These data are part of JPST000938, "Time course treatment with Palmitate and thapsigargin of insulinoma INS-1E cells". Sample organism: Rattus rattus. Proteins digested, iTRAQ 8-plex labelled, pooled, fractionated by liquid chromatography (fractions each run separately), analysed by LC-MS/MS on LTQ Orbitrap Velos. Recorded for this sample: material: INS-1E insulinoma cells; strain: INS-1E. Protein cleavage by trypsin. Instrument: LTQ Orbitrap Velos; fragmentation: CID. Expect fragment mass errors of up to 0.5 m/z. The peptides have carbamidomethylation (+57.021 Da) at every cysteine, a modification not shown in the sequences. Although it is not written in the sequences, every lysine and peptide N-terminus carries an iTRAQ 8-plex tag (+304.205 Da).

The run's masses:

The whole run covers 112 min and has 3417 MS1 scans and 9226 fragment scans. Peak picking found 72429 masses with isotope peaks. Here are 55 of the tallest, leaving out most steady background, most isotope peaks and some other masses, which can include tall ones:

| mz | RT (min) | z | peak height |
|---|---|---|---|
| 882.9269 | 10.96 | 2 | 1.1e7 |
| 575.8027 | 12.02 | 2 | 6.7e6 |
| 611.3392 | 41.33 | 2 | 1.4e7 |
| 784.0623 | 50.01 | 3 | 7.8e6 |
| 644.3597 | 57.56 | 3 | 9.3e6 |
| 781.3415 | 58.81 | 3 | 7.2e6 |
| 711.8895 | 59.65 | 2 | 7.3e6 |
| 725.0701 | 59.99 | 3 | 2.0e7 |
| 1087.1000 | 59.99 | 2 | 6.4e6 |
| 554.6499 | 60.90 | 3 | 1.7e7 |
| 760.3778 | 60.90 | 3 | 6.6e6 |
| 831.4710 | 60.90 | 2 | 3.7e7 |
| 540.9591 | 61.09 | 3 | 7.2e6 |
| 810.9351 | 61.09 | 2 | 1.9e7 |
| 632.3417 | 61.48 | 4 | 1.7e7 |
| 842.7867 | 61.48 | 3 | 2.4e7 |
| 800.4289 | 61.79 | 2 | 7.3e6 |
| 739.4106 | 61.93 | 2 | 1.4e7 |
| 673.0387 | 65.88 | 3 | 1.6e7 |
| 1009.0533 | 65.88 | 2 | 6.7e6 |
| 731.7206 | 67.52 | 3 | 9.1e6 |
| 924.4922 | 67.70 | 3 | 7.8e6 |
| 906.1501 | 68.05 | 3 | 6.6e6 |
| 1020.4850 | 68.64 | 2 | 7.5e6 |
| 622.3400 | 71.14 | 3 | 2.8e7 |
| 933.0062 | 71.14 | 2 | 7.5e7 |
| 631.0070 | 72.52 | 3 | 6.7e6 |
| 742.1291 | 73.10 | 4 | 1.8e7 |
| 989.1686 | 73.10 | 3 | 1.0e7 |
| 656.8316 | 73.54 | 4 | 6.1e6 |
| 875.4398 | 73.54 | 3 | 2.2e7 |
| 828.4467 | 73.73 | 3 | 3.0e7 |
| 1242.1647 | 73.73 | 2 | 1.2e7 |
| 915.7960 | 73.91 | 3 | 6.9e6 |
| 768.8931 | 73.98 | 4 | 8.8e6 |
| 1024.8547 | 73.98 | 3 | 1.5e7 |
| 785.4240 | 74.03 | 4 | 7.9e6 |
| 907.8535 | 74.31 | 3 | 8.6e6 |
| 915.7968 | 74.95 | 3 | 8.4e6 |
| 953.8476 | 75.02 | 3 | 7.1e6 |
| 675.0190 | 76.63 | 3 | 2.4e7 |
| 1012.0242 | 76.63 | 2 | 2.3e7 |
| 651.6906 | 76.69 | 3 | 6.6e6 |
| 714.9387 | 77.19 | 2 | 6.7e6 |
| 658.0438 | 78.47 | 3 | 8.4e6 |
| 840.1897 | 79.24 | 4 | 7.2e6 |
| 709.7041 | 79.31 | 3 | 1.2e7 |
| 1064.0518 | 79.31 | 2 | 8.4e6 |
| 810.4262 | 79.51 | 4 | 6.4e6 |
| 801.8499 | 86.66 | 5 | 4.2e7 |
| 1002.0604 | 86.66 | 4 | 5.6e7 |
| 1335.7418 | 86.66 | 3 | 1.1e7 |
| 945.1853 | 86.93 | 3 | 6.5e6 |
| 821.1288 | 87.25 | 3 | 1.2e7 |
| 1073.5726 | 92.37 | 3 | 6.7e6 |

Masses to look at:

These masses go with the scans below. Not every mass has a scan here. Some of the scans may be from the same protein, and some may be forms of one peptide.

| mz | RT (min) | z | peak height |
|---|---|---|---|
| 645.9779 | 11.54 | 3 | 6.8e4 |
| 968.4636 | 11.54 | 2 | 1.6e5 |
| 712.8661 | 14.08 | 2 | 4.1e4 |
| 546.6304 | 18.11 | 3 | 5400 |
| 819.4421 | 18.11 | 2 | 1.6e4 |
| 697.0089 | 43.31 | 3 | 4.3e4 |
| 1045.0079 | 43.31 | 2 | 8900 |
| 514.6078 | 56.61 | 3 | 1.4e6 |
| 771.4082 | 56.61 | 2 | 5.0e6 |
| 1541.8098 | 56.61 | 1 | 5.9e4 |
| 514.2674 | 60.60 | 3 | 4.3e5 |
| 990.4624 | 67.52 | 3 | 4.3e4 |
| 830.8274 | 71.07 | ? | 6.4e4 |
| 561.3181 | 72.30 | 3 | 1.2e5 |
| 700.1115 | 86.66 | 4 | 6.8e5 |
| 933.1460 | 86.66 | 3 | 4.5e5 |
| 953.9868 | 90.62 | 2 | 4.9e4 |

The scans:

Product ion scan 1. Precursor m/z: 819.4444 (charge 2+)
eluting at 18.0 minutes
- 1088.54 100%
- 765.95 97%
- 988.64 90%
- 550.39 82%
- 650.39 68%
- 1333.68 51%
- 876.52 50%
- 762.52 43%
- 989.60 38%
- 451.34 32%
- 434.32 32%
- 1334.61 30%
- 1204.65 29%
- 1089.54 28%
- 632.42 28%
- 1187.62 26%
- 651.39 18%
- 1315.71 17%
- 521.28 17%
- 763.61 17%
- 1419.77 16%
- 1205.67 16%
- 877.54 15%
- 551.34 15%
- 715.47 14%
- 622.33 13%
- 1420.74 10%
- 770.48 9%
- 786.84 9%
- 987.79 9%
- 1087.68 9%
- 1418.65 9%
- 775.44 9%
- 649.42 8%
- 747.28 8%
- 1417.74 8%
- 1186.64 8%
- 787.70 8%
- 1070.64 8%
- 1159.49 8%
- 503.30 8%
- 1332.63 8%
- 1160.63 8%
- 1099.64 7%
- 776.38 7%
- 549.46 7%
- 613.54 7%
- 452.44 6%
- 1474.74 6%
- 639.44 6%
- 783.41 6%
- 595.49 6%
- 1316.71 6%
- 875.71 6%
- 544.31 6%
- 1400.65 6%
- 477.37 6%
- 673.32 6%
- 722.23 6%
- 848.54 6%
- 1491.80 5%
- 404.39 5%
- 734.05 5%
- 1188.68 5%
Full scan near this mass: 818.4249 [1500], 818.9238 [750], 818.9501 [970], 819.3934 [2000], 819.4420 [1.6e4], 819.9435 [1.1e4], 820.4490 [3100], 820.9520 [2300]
Identified fragments: 451.34 (y1), 550.39 (y2), 762.52 (y4), 988.64 (y6), 1204.65 (y8), 434.32 (b1), 521.28 (b2), 650.39 (b3), 747.28 (b4), 876.52 (b5), 1088.54 (b7), 1187.62 (b8), 1099.64 (y7-H2O), 1186.64 (y8-H2O), 503.30 (b2-H2O), 632.42 (b3-H2O), 622.33 (a3), 848.54 (a5), 452.44 (y1+i), 551.34 (y2+i), 651.39 (b3+i), 763.61 (y4+i), 877.54 (b5+i), 989.60 (y6+i), 1089.54 (b7+i), 1188.68 (b8+i), 1205.67 (y8+i)
Proposed peptides:
  ESEPEPDVK	0.99
Protein: A-kinase anchor protein 10, mitochondrial (Akap10, A0A8I6ABZ8, Rattus norvegicus)

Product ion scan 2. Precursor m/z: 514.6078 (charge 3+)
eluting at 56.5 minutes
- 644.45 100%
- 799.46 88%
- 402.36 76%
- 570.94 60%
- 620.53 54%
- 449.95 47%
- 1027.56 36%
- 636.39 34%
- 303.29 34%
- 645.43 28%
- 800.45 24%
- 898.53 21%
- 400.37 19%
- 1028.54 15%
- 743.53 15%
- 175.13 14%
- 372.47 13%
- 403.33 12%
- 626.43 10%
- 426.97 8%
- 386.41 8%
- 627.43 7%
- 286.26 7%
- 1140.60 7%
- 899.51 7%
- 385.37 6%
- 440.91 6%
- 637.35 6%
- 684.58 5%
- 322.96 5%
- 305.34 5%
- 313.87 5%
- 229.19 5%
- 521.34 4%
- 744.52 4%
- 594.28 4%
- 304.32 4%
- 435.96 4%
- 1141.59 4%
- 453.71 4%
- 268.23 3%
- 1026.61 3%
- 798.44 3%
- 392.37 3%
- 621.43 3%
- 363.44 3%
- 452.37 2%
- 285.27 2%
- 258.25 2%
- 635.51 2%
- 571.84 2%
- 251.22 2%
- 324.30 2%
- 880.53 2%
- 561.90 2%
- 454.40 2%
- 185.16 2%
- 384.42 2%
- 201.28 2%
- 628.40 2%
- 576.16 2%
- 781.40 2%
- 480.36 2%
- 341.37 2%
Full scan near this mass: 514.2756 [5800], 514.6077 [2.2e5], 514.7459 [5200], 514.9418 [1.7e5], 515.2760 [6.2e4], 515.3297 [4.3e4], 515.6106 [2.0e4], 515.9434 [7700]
Identified fragments: 175.13 (y1), 303.29 (y2), 402.36 (y3), 258.25 (y4^2), 644.45 (y5), 322.96 (y5^2), 743.53 (y6), 372.47 (y6^2), 392.37 (b1), 521.34 (b2), 636.39 (b3), 799.46 (b4), 400.37 (b4^2), 898.53 (b5), 449.95 (b5^2), 1027.56 (b6), 1140.60 (b7), 570.94 (b7^2), 620.53 (b8^2), 684.58 (b9^2), 285.27 (y2-H2O), 286.26 (y2-NH3), 385.37 (y3-NH3), 626.43 (y5-H2O), 880.53 (b5-H2O), 440.91 (b5-H2O^2), 561.90 (b7-H2O^2), 403.33 (y3+i), 637.35 (b3+i), 645.43 (y5+i), 744.52 (y6+i), 800.45 (b4+i), 899.51 (b5+i), 1028.54 (b6+i), 1141.59 (b7+i)
Proposed peptides:
  SEDYVELVQR	0.99
Protein: Multifunctional procollagen lysine hydroxylase and glycosyltransferase LH3 (Plod3, Q5U367, Rattus norvegicus)

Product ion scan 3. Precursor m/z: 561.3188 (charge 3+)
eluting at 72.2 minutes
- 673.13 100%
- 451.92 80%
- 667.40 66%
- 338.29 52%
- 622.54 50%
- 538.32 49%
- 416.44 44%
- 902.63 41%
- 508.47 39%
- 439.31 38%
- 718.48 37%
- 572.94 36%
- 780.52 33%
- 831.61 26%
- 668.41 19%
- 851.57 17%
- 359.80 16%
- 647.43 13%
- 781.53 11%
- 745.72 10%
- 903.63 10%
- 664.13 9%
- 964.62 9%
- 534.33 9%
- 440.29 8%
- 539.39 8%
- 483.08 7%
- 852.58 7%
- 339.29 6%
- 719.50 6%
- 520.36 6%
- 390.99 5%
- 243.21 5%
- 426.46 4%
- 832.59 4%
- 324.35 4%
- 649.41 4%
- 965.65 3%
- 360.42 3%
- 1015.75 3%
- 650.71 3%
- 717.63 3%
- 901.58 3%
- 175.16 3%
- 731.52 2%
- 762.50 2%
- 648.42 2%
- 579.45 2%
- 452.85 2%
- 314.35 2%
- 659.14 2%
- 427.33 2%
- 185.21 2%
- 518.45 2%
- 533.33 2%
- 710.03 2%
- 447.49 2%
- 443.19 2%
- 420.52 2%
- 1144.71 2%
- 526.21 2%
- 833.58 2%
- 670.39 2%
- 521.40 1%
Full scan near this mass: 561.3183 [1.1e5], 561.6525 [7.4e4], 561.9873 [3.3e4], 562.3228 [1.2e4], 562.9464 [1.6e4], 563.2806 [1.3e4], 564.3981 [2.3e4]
Identified fragments: 175.16 (y1), 338.29 (y2), 439.31 (y3), 538.32 (y4), 667.40 (y5), 780.52 (y6), 390.99 (y6^2), 851.57 (y7), 426.46 (y7^2), 964.62 (y8), 483.08 (y8^2), 534.33 (b2), 647.43 (b3), 718.48 (b4), 359.80 (b4^2), 831.61 (b5), 416.44 (b5^2), 902.63 (b6), 451.92 (b6^2), 1015.75 (b7), 508.47 (b7^2), 1144.71 (b8), 572.94 (b8^2), 622.54 (b9^2), 673.13 (b10^2), 520.36 (y4-H2O), 649.41 (y5-H2O), 762.50 (y6-H2O), 664.13 (b10-H2O^2), 745.72 (b11-H2O^2), 440.29 (y3+i), 521.40 (y4-H2O+i), 539.39 (y4+i), 648.42 (b3+i), 668.41 (y5+i), 719.50 (b4+i), 781.53 (y6+i), 832.59 (b5+i), 852.58 (y7+i), 903.63 (b6+i), 965.65 (y8+i)
Proposed peptides:
  N(deam)NIALALEVTYR	0.70
  NN(deam)IALALEVTYR	0.30
Protein: ATP synthase peripheral stalk subunit b, mitochondrial (Atp5pb, P19511, Rattus norvegicus)

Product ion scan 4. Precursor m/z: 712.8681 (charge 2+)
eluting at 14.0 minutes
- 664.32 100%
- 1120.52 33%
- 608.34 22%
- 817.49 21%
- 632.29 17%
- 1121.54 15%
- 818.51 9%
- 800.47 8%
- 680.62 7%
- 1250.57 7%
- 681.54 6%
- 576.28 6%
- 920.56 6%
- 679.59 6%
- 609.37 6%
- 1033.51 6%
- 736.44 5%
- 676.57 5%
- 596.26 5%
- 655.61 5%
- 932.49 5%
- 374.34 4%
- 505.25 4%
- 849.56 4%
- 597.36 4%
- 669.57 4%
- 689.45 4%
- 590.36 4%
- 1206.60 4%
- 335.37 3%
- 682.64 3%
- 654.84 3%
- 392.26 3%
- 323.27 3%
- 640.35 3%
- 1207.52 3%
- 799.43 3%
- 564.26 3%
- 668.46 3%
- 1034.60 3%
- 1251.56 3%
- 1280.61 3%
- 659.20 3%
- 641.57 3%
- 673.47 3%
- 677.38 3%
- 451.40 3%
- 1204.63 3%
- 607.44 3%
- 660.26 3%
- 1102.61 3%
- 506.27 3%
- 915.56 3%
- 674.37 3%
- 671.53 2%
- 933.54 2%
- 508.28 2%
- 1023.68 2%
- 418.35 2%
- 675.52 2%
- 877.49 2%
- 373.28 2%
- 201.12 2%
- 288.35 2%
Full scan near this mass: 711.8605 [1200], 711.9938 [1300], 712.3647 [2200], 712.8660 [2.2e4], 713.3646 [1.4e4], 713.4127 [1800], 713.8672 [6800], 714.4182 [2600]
Identified fragments: none made
Proposed peptides: unknown

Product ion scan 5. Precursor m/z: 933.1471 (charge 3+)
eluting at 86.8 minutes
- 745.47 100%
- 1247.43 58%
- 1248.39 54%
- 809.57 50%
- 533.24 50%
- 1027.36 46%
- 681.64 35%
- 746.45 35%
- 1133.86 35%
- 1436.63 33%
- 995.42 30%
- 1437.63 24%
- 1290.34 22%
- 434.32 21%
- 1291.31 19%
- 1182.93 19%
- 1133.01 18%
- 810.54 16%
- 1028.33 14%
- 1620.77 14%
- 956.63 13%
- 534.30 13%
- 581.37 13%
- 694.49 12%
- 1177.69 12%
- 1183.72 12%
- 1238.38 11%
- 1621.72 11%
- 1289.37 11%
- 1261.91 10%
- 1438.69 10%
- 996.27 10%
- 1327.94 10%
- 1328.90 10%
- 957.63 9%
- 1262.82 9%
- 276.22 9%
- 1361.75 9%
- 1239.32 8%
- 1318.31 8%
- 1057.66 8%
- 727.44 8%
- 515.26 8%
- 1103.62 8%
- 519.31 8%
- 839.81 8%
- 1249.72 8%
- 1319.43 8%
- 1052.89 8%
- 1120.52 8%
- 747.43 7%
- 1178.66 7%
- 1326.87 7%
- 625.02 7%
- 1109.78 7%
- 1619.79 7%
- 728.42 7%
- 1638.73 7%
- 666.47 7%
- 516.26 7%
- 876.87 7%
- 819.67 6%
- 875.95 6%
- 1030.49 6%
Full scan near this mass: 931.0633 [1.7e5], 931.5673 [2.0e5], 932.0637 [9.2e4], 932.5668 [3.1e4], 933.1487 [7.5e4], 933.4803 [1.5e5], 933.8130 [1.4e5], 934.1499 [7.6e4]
Identified fragments: 276.22 (y2), 533.24 (y4), 745.47 (y6), 1177.69 (y7), 625.02 (y8^2), 1361.75 (y9), 681.64 (y9^2), 995.42 (y13^2), 1052.89 (y14^2), 1182.93 (y16^2), 434.32 (b1), 581.37 (b2), 694.49 (b3), 809.57 (b4), 956.63 (b5), 1103.62 (b6), 1436.63 (b8), 1620.77 (b10), 1027.36 (b11^2), 1133.01 (b13^2), 1261.91 (b15^2), 515.26 (y4-H2O), 727.44 (y6-H2O), 666.47 (a3), 534.30 (y4+i), 746.45 (y6+i), 810.54 (b4+i), 957.63 (b5+i), 1178.66 (y7+i), 1437.63 (b8+i), 1621.72 (b10+i)
Proposed peptides:
  EFLDFFW(diox)DIAKPDQETR	0.85
Protein: Myb-binding protein 1A (Mybbp1a, O35821, Rattus norvegicus)

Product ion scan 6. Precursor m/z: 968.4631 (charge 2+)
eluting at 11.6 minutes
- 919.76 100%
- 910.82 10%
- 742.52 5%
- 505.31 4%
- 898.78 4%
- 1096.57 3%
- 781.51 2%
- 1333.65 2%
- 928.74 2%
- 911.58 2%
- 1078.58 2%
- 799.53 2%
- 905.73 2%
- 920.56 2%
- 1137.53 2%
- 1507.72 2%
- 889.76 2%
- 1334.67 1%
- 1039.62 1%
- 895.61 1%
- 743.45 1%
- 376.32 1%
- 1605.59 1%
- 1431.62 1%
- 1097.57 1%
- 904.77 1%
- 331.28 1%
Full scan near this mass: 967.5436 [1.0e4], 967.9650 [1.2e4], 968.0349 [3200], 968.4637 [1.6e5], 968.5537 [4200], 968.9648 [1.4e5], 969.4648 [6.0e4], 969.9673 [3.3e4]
Identified fragments: 331.28 (y2), 928.74 (y8), 1096.57 (y10), 505.31 (b2), 1137.53 (b8), 781.51 (y7-H2O), 1333.65 (y13-H3PO4), 742.52 (b5-H3PO4), 1039.62 (b8-H3PO4), 1507.72 (b13-H3PO4), 910.82 (b7-H3PO4 or y8-H2O), 919.76 (precursor-H3PO4^2), 743.45 (b5-H3PO4+i), 1097.57 (y10+i)
Proposed peptides:
  AEPAS(ph)PAEAPQGDRR	0.95
Protein: Myb-binding protein 1A (Mybbp1a, O35821, Rattus norvegicus)

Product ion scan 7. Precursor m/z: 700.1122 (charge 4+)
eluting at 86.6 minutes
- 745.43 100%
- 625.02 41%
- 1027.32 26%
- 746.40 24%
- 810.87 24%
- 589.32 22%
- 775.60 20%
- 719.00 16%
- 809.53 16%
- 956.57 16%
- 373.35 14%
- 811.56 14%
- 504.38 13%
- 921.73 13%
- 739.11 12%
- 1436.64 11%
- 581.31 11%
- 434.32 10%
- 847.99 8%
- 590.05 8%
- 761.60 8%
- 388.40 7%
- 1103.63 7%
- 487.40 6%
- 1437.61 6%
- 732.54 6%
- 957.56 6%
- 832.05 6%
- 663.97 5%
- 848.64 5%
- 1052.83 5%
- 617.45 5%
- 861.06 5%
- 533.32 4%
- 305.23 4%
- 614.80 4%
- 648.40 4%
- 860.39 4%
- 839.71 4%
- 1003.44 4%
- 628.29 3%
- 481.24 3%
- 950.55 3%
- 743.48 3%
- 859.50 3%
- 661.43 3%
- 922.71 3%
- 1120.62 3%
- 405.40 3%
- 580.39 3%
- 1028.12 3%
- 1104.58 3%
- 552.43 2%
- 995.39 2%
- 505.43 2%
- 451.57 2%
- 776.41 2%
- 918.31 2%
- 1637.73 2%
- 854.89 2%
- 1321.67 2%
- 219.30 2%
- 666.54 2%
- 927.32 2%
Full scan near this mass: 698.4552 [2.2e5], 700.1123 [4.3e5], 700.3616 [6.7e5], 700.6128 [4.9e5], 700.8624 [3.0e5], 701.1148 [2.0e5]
Same neutral mass as scan 5, at another charge and at about the same time. Shared peaks include scan 5's b5, b6, b8, b11^2, y4, y6, y8^2 and y14^2.
Identified fragments: 533.32 (y4), 648.40 (y5), 745.43 (y6), 373.35 (y6^2), 589.32 (y7^2), 625.02 (y8^2), 739.11 (y10^2), 847.99 (y11^2), 921.73 (y12^2), 1052.83 (y14^2), 434.32 (b1), 581.31 (b2), 809.53 (b4), 956.57 (b5), 1103.63 (b6), 1321.67 (b7), 1436.64 (b8), 719.00 (b8^2), 775.60 (b9^2), 810.87 (b10^2), 1027.32 (b11^2), 666.54 (a3), 746.40 (y6+i), 957.56 (b5+i), 1104.58 (b6+i), 1437.61 (b8+i)
Proposed peptides:
  EFLDFFW(diox)DIAKPDQETR	0.90
Protein: Myb-binding protein 1A (Mybbp1a, O35821, Rattus norvegicus)

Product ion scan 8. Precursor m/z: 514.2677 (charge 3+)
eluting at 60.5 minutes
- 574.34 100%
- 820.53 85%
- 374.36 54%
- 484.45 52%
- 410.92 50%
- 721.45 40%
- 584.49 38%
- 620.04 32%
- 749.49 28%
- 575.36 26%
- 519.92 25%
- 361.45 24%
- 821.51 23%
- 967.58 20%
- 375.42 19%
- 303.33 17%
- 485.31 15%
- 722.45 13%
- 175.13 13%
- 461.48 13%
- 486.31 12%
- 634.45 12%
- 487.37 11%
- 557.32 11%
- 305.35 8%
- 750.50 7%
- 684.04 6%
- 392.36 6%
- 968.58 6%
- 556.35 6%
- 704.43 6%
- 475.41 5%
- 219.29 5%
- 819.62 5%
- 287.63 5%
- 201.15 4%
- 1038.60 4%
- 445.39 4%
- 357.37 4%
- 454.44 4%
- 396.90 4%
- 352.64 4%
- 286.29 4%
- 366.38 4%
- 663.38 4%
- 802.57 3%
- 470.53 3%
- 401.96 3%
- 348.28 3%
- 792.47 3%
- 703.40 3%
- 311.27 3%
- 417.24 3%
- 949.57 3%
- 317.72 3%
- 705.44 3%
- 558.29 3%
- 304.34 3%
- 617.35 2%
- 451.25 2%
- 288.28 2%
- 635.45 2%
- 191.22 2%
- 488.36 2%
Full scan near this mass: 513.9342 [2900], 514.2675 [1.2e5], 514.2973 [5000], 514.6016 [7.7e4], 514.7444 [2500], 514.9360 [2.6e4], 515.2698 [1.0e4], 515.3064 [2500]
Identified fragments: 175.13 (y1), 303.33 (y2), 374.36 (y3), 574.34 (y5), 287.63 (y5^2), 721.45 (y6), 361.45 (y6^2), 792.47 (y7), 396.90 (y7^2), 454.44 (y8^2), 392.36 (b1), 634.45 (b3), 749.49 (b4), 820.53 (b5), 410.92 (b5^2), 967.58 (b6), 484.45 (b6^2), 1038.60 (b7), 519.92 (b7^2), 584.49 (b8^2), 620.04 (b9^2), 684.04 (b10^2), 556.35 (y5-H2O), 557.32 (y5-NH3), 703.40 (y6-H2O), 704.43 (y6-NH3), 949.57 (b6-H2O), 375.42 (y3+i), 558.29 (y5-NH3+i), 635.45 (b3+i), 705.44 (y6-NH3+i), 722.45 (y6+i), 750.50 (b4+i), 821.51 (b5+i), 968.58 (b6+i)
Proposed peptides:
  SLEDAFAEAQR	0.99
Protein: Structural maintenance of chromosomes protein (Smc2, D4A5Q2, Rattus norvegicus)

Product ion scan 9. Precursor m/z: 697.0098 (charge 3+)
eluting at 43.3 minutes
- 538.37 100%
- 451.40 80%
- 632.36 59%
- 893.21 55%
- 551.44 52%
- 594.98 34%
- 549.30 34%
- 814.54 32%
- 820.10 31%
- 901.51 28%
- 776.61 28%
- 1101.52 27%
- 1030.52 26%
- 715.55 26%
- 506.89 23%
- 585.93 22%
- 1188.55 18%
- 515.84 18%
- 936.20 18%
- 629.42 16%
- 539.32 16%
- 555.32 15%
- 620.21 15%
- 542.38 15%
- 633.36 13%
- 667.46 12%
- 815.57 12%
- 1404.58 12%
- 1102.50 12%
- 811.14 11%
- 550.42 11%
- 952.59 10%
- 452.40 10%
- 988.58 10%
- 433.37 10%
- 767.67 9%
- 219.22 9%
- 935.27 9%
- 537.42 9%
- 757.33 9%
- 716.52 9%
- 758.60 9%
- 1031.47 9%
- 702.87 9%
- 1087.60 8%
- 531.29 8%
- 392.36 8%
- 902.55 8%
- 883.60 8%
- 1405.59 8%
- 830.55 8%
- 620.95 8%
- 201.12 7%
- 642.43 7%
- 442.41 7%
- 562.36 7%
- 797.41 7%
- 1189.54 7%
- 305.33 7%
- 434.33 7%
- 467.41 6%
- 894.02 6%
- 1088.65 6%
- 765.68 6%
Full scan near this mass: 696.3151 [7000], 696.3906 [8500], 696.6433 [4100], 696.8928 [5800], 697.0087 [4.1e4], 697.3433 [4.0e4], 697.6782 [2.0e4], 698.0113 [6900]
Identified fragments: 451.40 (y1), 538.37 (y2), 814.54 (y4), 901.51 (y5), 988.58 (y6), 392.36 (b1), 555.32 (b2), 642.43 (b3), 757.33 (b4), 1030.52 (b7), 515.84 (b7^2), 1101.52 (b8), 551.44 (b8^2), 1404.58 (b11), 702.87 (b11^2), 776.61 (b12^2), 820.10 (b13^2), 433.37 (y1-H2O), 715.55 (y11-H2O^2), 506.89 (b7-H2O^2), 542.38 (b8-H2O^2), 585.93 (b9-H2O^2 or y8-H2O^2), 594.98 (y8^2 or b9^2), 629.42 (b10-H2O^2 or y9-H2O^2), 1188.55 (b9 or y8), 452.40 (y1+i), 539.32 (y2+i), 815.57 (y4+i), 902.55 (y5+i), 1031.47 (b7+i), 1102.50 (b8+i), 1405.59 (b11+i)
Proposed peptides:
  SYSDGSEASSEFSK	0.99
Protein: Oxysterol-binding protein (Osbpl3, D3ZHZ3, Rattus norvegicus)

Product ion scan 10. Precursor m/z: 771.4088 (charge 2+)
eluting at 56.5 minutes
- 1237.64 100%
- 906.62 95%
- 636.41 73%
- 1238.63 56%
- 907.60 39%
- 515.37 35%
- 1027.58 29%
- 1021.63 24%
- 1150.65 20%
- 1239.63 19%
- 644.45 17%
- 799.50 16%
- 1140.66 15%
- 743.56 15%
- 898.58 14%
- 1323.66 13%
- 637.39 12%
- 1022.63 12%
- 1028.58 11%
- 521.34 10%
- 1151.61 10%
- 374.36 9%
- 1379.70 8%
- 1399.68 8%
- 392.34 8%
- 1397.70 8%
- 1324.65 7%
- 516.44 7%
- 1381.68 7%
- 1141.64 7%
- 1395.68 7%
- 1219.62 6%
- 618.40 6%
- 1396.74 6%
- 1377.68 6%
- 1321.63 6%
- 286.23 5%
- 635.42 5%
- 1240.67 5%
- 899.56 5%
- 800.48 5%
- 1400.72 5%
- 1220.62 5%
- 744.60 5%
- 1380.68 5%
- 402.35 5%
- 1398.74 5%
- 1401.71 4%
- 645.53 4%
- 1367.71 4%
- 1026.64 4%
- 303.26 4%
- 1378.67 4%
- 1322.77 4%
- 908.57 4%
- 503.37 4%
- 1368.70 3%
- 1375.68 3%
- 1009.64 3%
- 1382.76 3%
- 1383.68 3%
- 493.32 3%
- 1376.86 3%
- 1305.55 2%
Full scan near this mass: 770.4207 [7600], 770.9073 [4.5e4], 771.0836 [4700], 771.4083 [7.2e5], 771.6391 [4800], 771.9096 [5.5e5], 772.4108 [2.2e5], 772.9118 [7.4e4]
The same neutral mass as scan 2, in a different charge state and at about the same time. Shared peaks include scan 2's b4, b5, b6, b7, y2, y3, y5 and y6.
Identified fragments: 303.26 (y2), 402.35 (y3), 515.37 (y4), 644.45 (y5), 743.56 (y6), 906.62 (y7), 1021.63 (y8), 1150.65 (y9), 392.34 (b1), 521.34 (b2), 636.41 (b3), 799.50 (b4), 898.58 (b5), 1027.58 (b6), 1140.66 (b7), 1367.71 (b9), 286.23 (y2-NH3), 503.37 (b2-H2O), 618.40 (b3-H2O), 1009.64 (b6-H2O), 493.32 (a2), 516.44 (y4+i), 637.39 (b3+i), 645.53 (y5+i), 744.60 (y6+i), 800.48 (b4+i), 899.56 (b5+i), 907.60 (y7+i), 1022.63 (y8+i), 1028.58 (b6+i), 1141.64 (b7+i), 1151.61 (y9+i), 1368.70 (b9+i)
Proposed peptides:
  SEDYVELVQR	0.99
Protein: Multifunctional procollagen lysine hydroxylase and glycosyltransferase LH3 (Plod3, Q5U367, Rattus norvegicus)

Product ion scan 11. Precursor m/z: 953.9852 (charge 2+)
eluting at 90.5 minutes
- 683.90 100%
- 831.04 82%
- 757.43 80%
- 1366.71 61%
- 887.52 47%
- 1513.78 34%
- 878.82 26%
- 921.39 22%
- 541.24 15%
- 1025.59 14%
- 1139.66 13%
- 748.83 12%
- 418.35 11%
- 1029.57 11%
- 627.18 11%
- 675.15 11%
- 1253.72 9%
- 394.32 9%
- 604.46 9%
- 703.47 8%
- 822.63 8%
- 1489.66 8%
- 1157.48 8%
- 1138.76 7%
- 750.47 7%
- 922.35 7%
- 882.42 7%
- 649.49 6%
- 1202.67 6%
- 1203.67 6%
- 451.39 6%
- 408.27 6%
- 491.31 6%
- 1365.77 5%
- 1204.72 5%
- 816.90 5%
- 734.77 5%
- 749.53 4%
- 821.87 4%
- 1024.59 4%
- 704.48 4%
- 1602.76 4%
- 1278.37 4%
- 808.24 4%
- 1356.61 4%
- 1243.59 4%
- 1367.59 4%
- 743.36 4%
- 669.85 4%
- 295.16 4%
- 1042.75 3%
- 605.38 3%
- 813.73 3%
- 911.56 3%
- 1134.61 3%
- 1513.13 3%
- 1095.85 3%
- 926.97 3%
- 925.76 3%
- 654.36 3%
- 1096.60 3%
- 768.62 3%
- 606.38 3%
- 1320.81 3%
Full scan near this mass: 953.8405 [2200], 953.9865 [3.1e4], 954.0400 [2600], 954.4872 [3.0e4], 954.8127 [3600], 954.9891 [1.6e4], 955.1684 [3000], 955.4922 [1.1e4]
Identified fragments: 394.32 (y3), 541.24 (y4), 654.36 (y5), 882.42 (y7), 1029.57 (y8), 1489.66 (y12), 418.35 (b1), 649.49 (b3), 1025.59 (b6), 1139.66 (b7), 1253.72 (b8), 1366.71 (b9), 1513.78 (b10), 1367.59 (b9+i)
Proposed peptides:
  LCATQFNNIFFLD	0.99
Protein: Similar to CG14980-PB, isoform CRA_a (RGD1306410, A6K1I5, Rattus norvegicus)

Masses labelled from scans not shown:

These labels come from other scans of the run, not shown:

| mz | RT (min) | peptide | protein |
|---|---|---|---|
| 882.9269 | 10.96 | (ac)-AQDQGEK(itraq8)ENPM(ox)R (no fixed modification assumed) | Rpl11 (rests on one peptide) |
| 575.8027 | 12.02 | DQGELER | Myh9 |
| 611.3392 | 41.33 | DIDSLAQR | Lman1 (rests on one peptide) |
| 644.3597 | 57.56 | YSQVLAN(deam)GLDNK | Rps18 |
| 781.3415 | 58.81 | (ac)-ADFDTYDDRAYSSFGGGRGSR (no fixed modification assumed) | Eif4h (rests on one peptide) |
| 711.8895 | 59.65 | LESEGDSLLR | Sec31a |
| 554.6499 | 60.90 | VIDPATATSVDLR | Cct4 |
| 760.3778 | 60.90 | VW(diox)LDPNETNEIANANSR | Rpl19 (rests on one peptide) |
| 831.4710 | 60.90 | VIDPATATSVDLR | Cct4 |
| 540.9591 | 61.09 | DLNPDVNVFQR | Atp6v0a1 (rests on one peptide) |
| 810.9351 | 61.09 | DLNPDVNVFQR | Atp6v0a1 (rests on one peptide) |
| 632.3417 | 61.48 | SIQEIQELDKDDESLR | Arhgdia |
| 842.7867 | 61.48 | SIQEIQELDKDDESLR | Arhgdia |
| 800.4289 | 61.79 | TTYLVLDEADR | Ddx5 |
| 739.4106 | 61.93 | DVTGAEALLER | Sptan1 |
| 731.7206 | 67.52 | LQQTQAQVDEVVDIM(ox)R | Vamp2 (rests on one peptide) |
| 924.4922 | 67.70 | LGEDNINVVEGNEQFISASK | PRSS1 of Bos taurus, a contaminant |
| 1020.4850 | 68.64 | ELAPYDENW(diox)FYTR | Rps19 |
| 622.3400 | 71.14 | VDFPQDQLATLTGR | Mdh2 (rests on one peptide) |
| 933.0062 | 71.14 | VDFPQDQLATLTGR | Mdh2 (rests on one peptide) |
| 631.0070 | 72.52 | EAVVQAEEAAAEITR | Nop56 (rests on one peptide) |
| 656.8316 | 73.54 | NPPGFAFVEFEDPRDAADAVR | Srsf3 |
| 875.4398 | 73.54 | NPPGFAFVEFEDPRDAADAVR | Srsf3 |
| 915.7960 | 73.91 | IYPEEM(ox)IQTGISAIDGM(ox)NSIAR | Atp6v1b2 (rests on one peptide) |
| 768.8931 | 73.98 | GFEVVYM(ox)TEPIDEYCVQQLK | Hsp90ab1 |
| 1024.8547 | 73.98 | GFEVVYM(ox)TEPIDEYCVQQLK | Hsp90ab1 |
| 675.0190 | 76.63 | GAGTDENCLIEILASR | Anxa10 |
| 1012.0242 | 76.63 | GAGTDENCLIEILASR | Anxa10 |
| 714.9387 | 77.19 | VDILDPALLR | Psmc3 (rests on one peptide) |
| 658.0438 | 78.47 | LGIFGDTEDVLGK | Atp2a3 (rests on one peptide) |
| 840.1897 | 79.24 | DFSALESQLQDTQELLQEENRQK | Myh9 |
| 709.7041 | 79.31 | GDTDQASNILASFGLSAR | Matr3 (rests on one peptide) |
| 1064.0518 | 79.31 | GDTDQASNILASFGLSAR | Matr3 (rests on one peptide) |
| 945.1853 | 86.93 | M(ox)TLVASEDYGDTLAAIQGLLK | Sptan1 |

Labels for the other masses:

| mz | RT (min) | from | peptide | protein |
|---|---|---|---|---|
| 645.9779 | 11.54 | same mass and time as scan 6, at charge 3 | AEPAS(ph)PAEAPQGDRR | Mybbp1a |
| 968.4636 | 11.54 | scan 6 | AEPAS(ph)PAEAPQGDRR | Mybbp1a |
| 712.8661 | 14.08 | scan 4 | unknown | - |
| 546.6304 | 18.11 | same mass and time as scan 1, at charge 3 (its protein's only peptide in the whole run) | ESEPEPDVK | Akap10 (rests on one peptide) |
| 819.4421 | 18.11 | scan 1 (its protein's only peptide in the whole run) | ESEPEPDVK | Akap10 (rests on one peptide) |
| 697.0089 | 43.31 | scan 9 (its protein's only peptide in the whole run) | SYSDGSEASSEFSK | Osbpl3 (rests on one peptide) |
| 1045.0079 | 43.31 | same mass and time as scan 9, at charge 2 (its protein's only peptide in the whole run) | SYSDGSEASSEFSK | Osbpl3 (rests on one peptide) |
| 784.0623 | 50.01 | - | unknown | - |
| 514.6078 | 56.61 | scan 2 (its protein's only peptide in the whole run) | SEDYVELVQR | Plod3 (rests on one peptide) |
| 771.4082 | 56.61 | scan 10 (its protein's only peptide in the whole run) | SEDYVELVQR | Plod3 (rests on one peptide) |
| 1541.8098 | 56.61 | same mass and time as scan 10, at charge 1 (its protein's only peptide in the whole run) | SEDYVELVQR | Plod3 (rests on one peptide) |
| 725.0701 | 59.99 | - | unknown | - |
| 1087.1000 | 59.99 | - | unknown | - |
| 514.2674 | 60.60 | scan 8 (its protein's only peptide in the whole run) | SLEDAFAEAQR | Smc2 (rests on one peptide) |
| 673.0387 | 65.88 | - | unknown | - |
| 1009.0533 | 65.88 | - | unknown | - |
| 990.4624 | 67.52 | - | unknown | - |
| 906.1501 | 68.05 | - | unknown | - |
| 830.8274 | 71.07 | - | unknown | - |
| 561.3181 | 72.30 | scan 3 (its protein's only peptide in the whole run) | N(deam)NIALALEVTYR (site uncertain) | Atp5pb (rests on one peptide) |
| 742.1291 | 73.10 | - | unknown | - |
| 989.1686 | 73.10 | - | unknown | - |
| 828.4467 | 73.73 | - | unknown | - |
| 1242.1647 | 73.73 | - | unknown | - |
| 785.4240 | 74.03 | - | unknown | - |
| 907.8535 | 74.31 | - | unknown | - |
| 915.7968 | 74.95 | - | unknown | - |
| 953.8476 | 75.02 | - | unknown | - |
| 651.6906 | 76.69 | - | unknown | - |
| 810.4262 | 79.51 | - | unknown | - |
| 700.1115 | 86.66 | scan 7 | EFLDFFW(diox)DIAKPDQETR | Mybbp1a |
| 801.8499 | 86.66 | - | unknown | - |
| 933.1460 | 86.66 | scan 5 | EFLDFFW(diox)DIAKPDQETR | Mybbp1a |
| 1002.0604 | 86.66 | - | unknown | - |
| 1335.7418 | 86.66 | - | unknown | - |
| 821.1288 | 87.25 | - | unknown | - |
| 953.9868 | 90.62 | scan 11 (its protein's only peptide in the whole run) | LCATQFNNIFFLD | Similar to CG14980-PB, isoform CRA_a (A6K1I5) (rests on one peptide) |
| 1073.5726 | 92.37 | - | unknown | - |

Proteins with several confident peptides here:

- Scans 5, 6 and 7: 2 peptides of Myb-binding protein 1A (Mybbp1a, O35821, Rattus norvegicus). These scans cover residues 10-24 and 32-48 of its 1344 residues.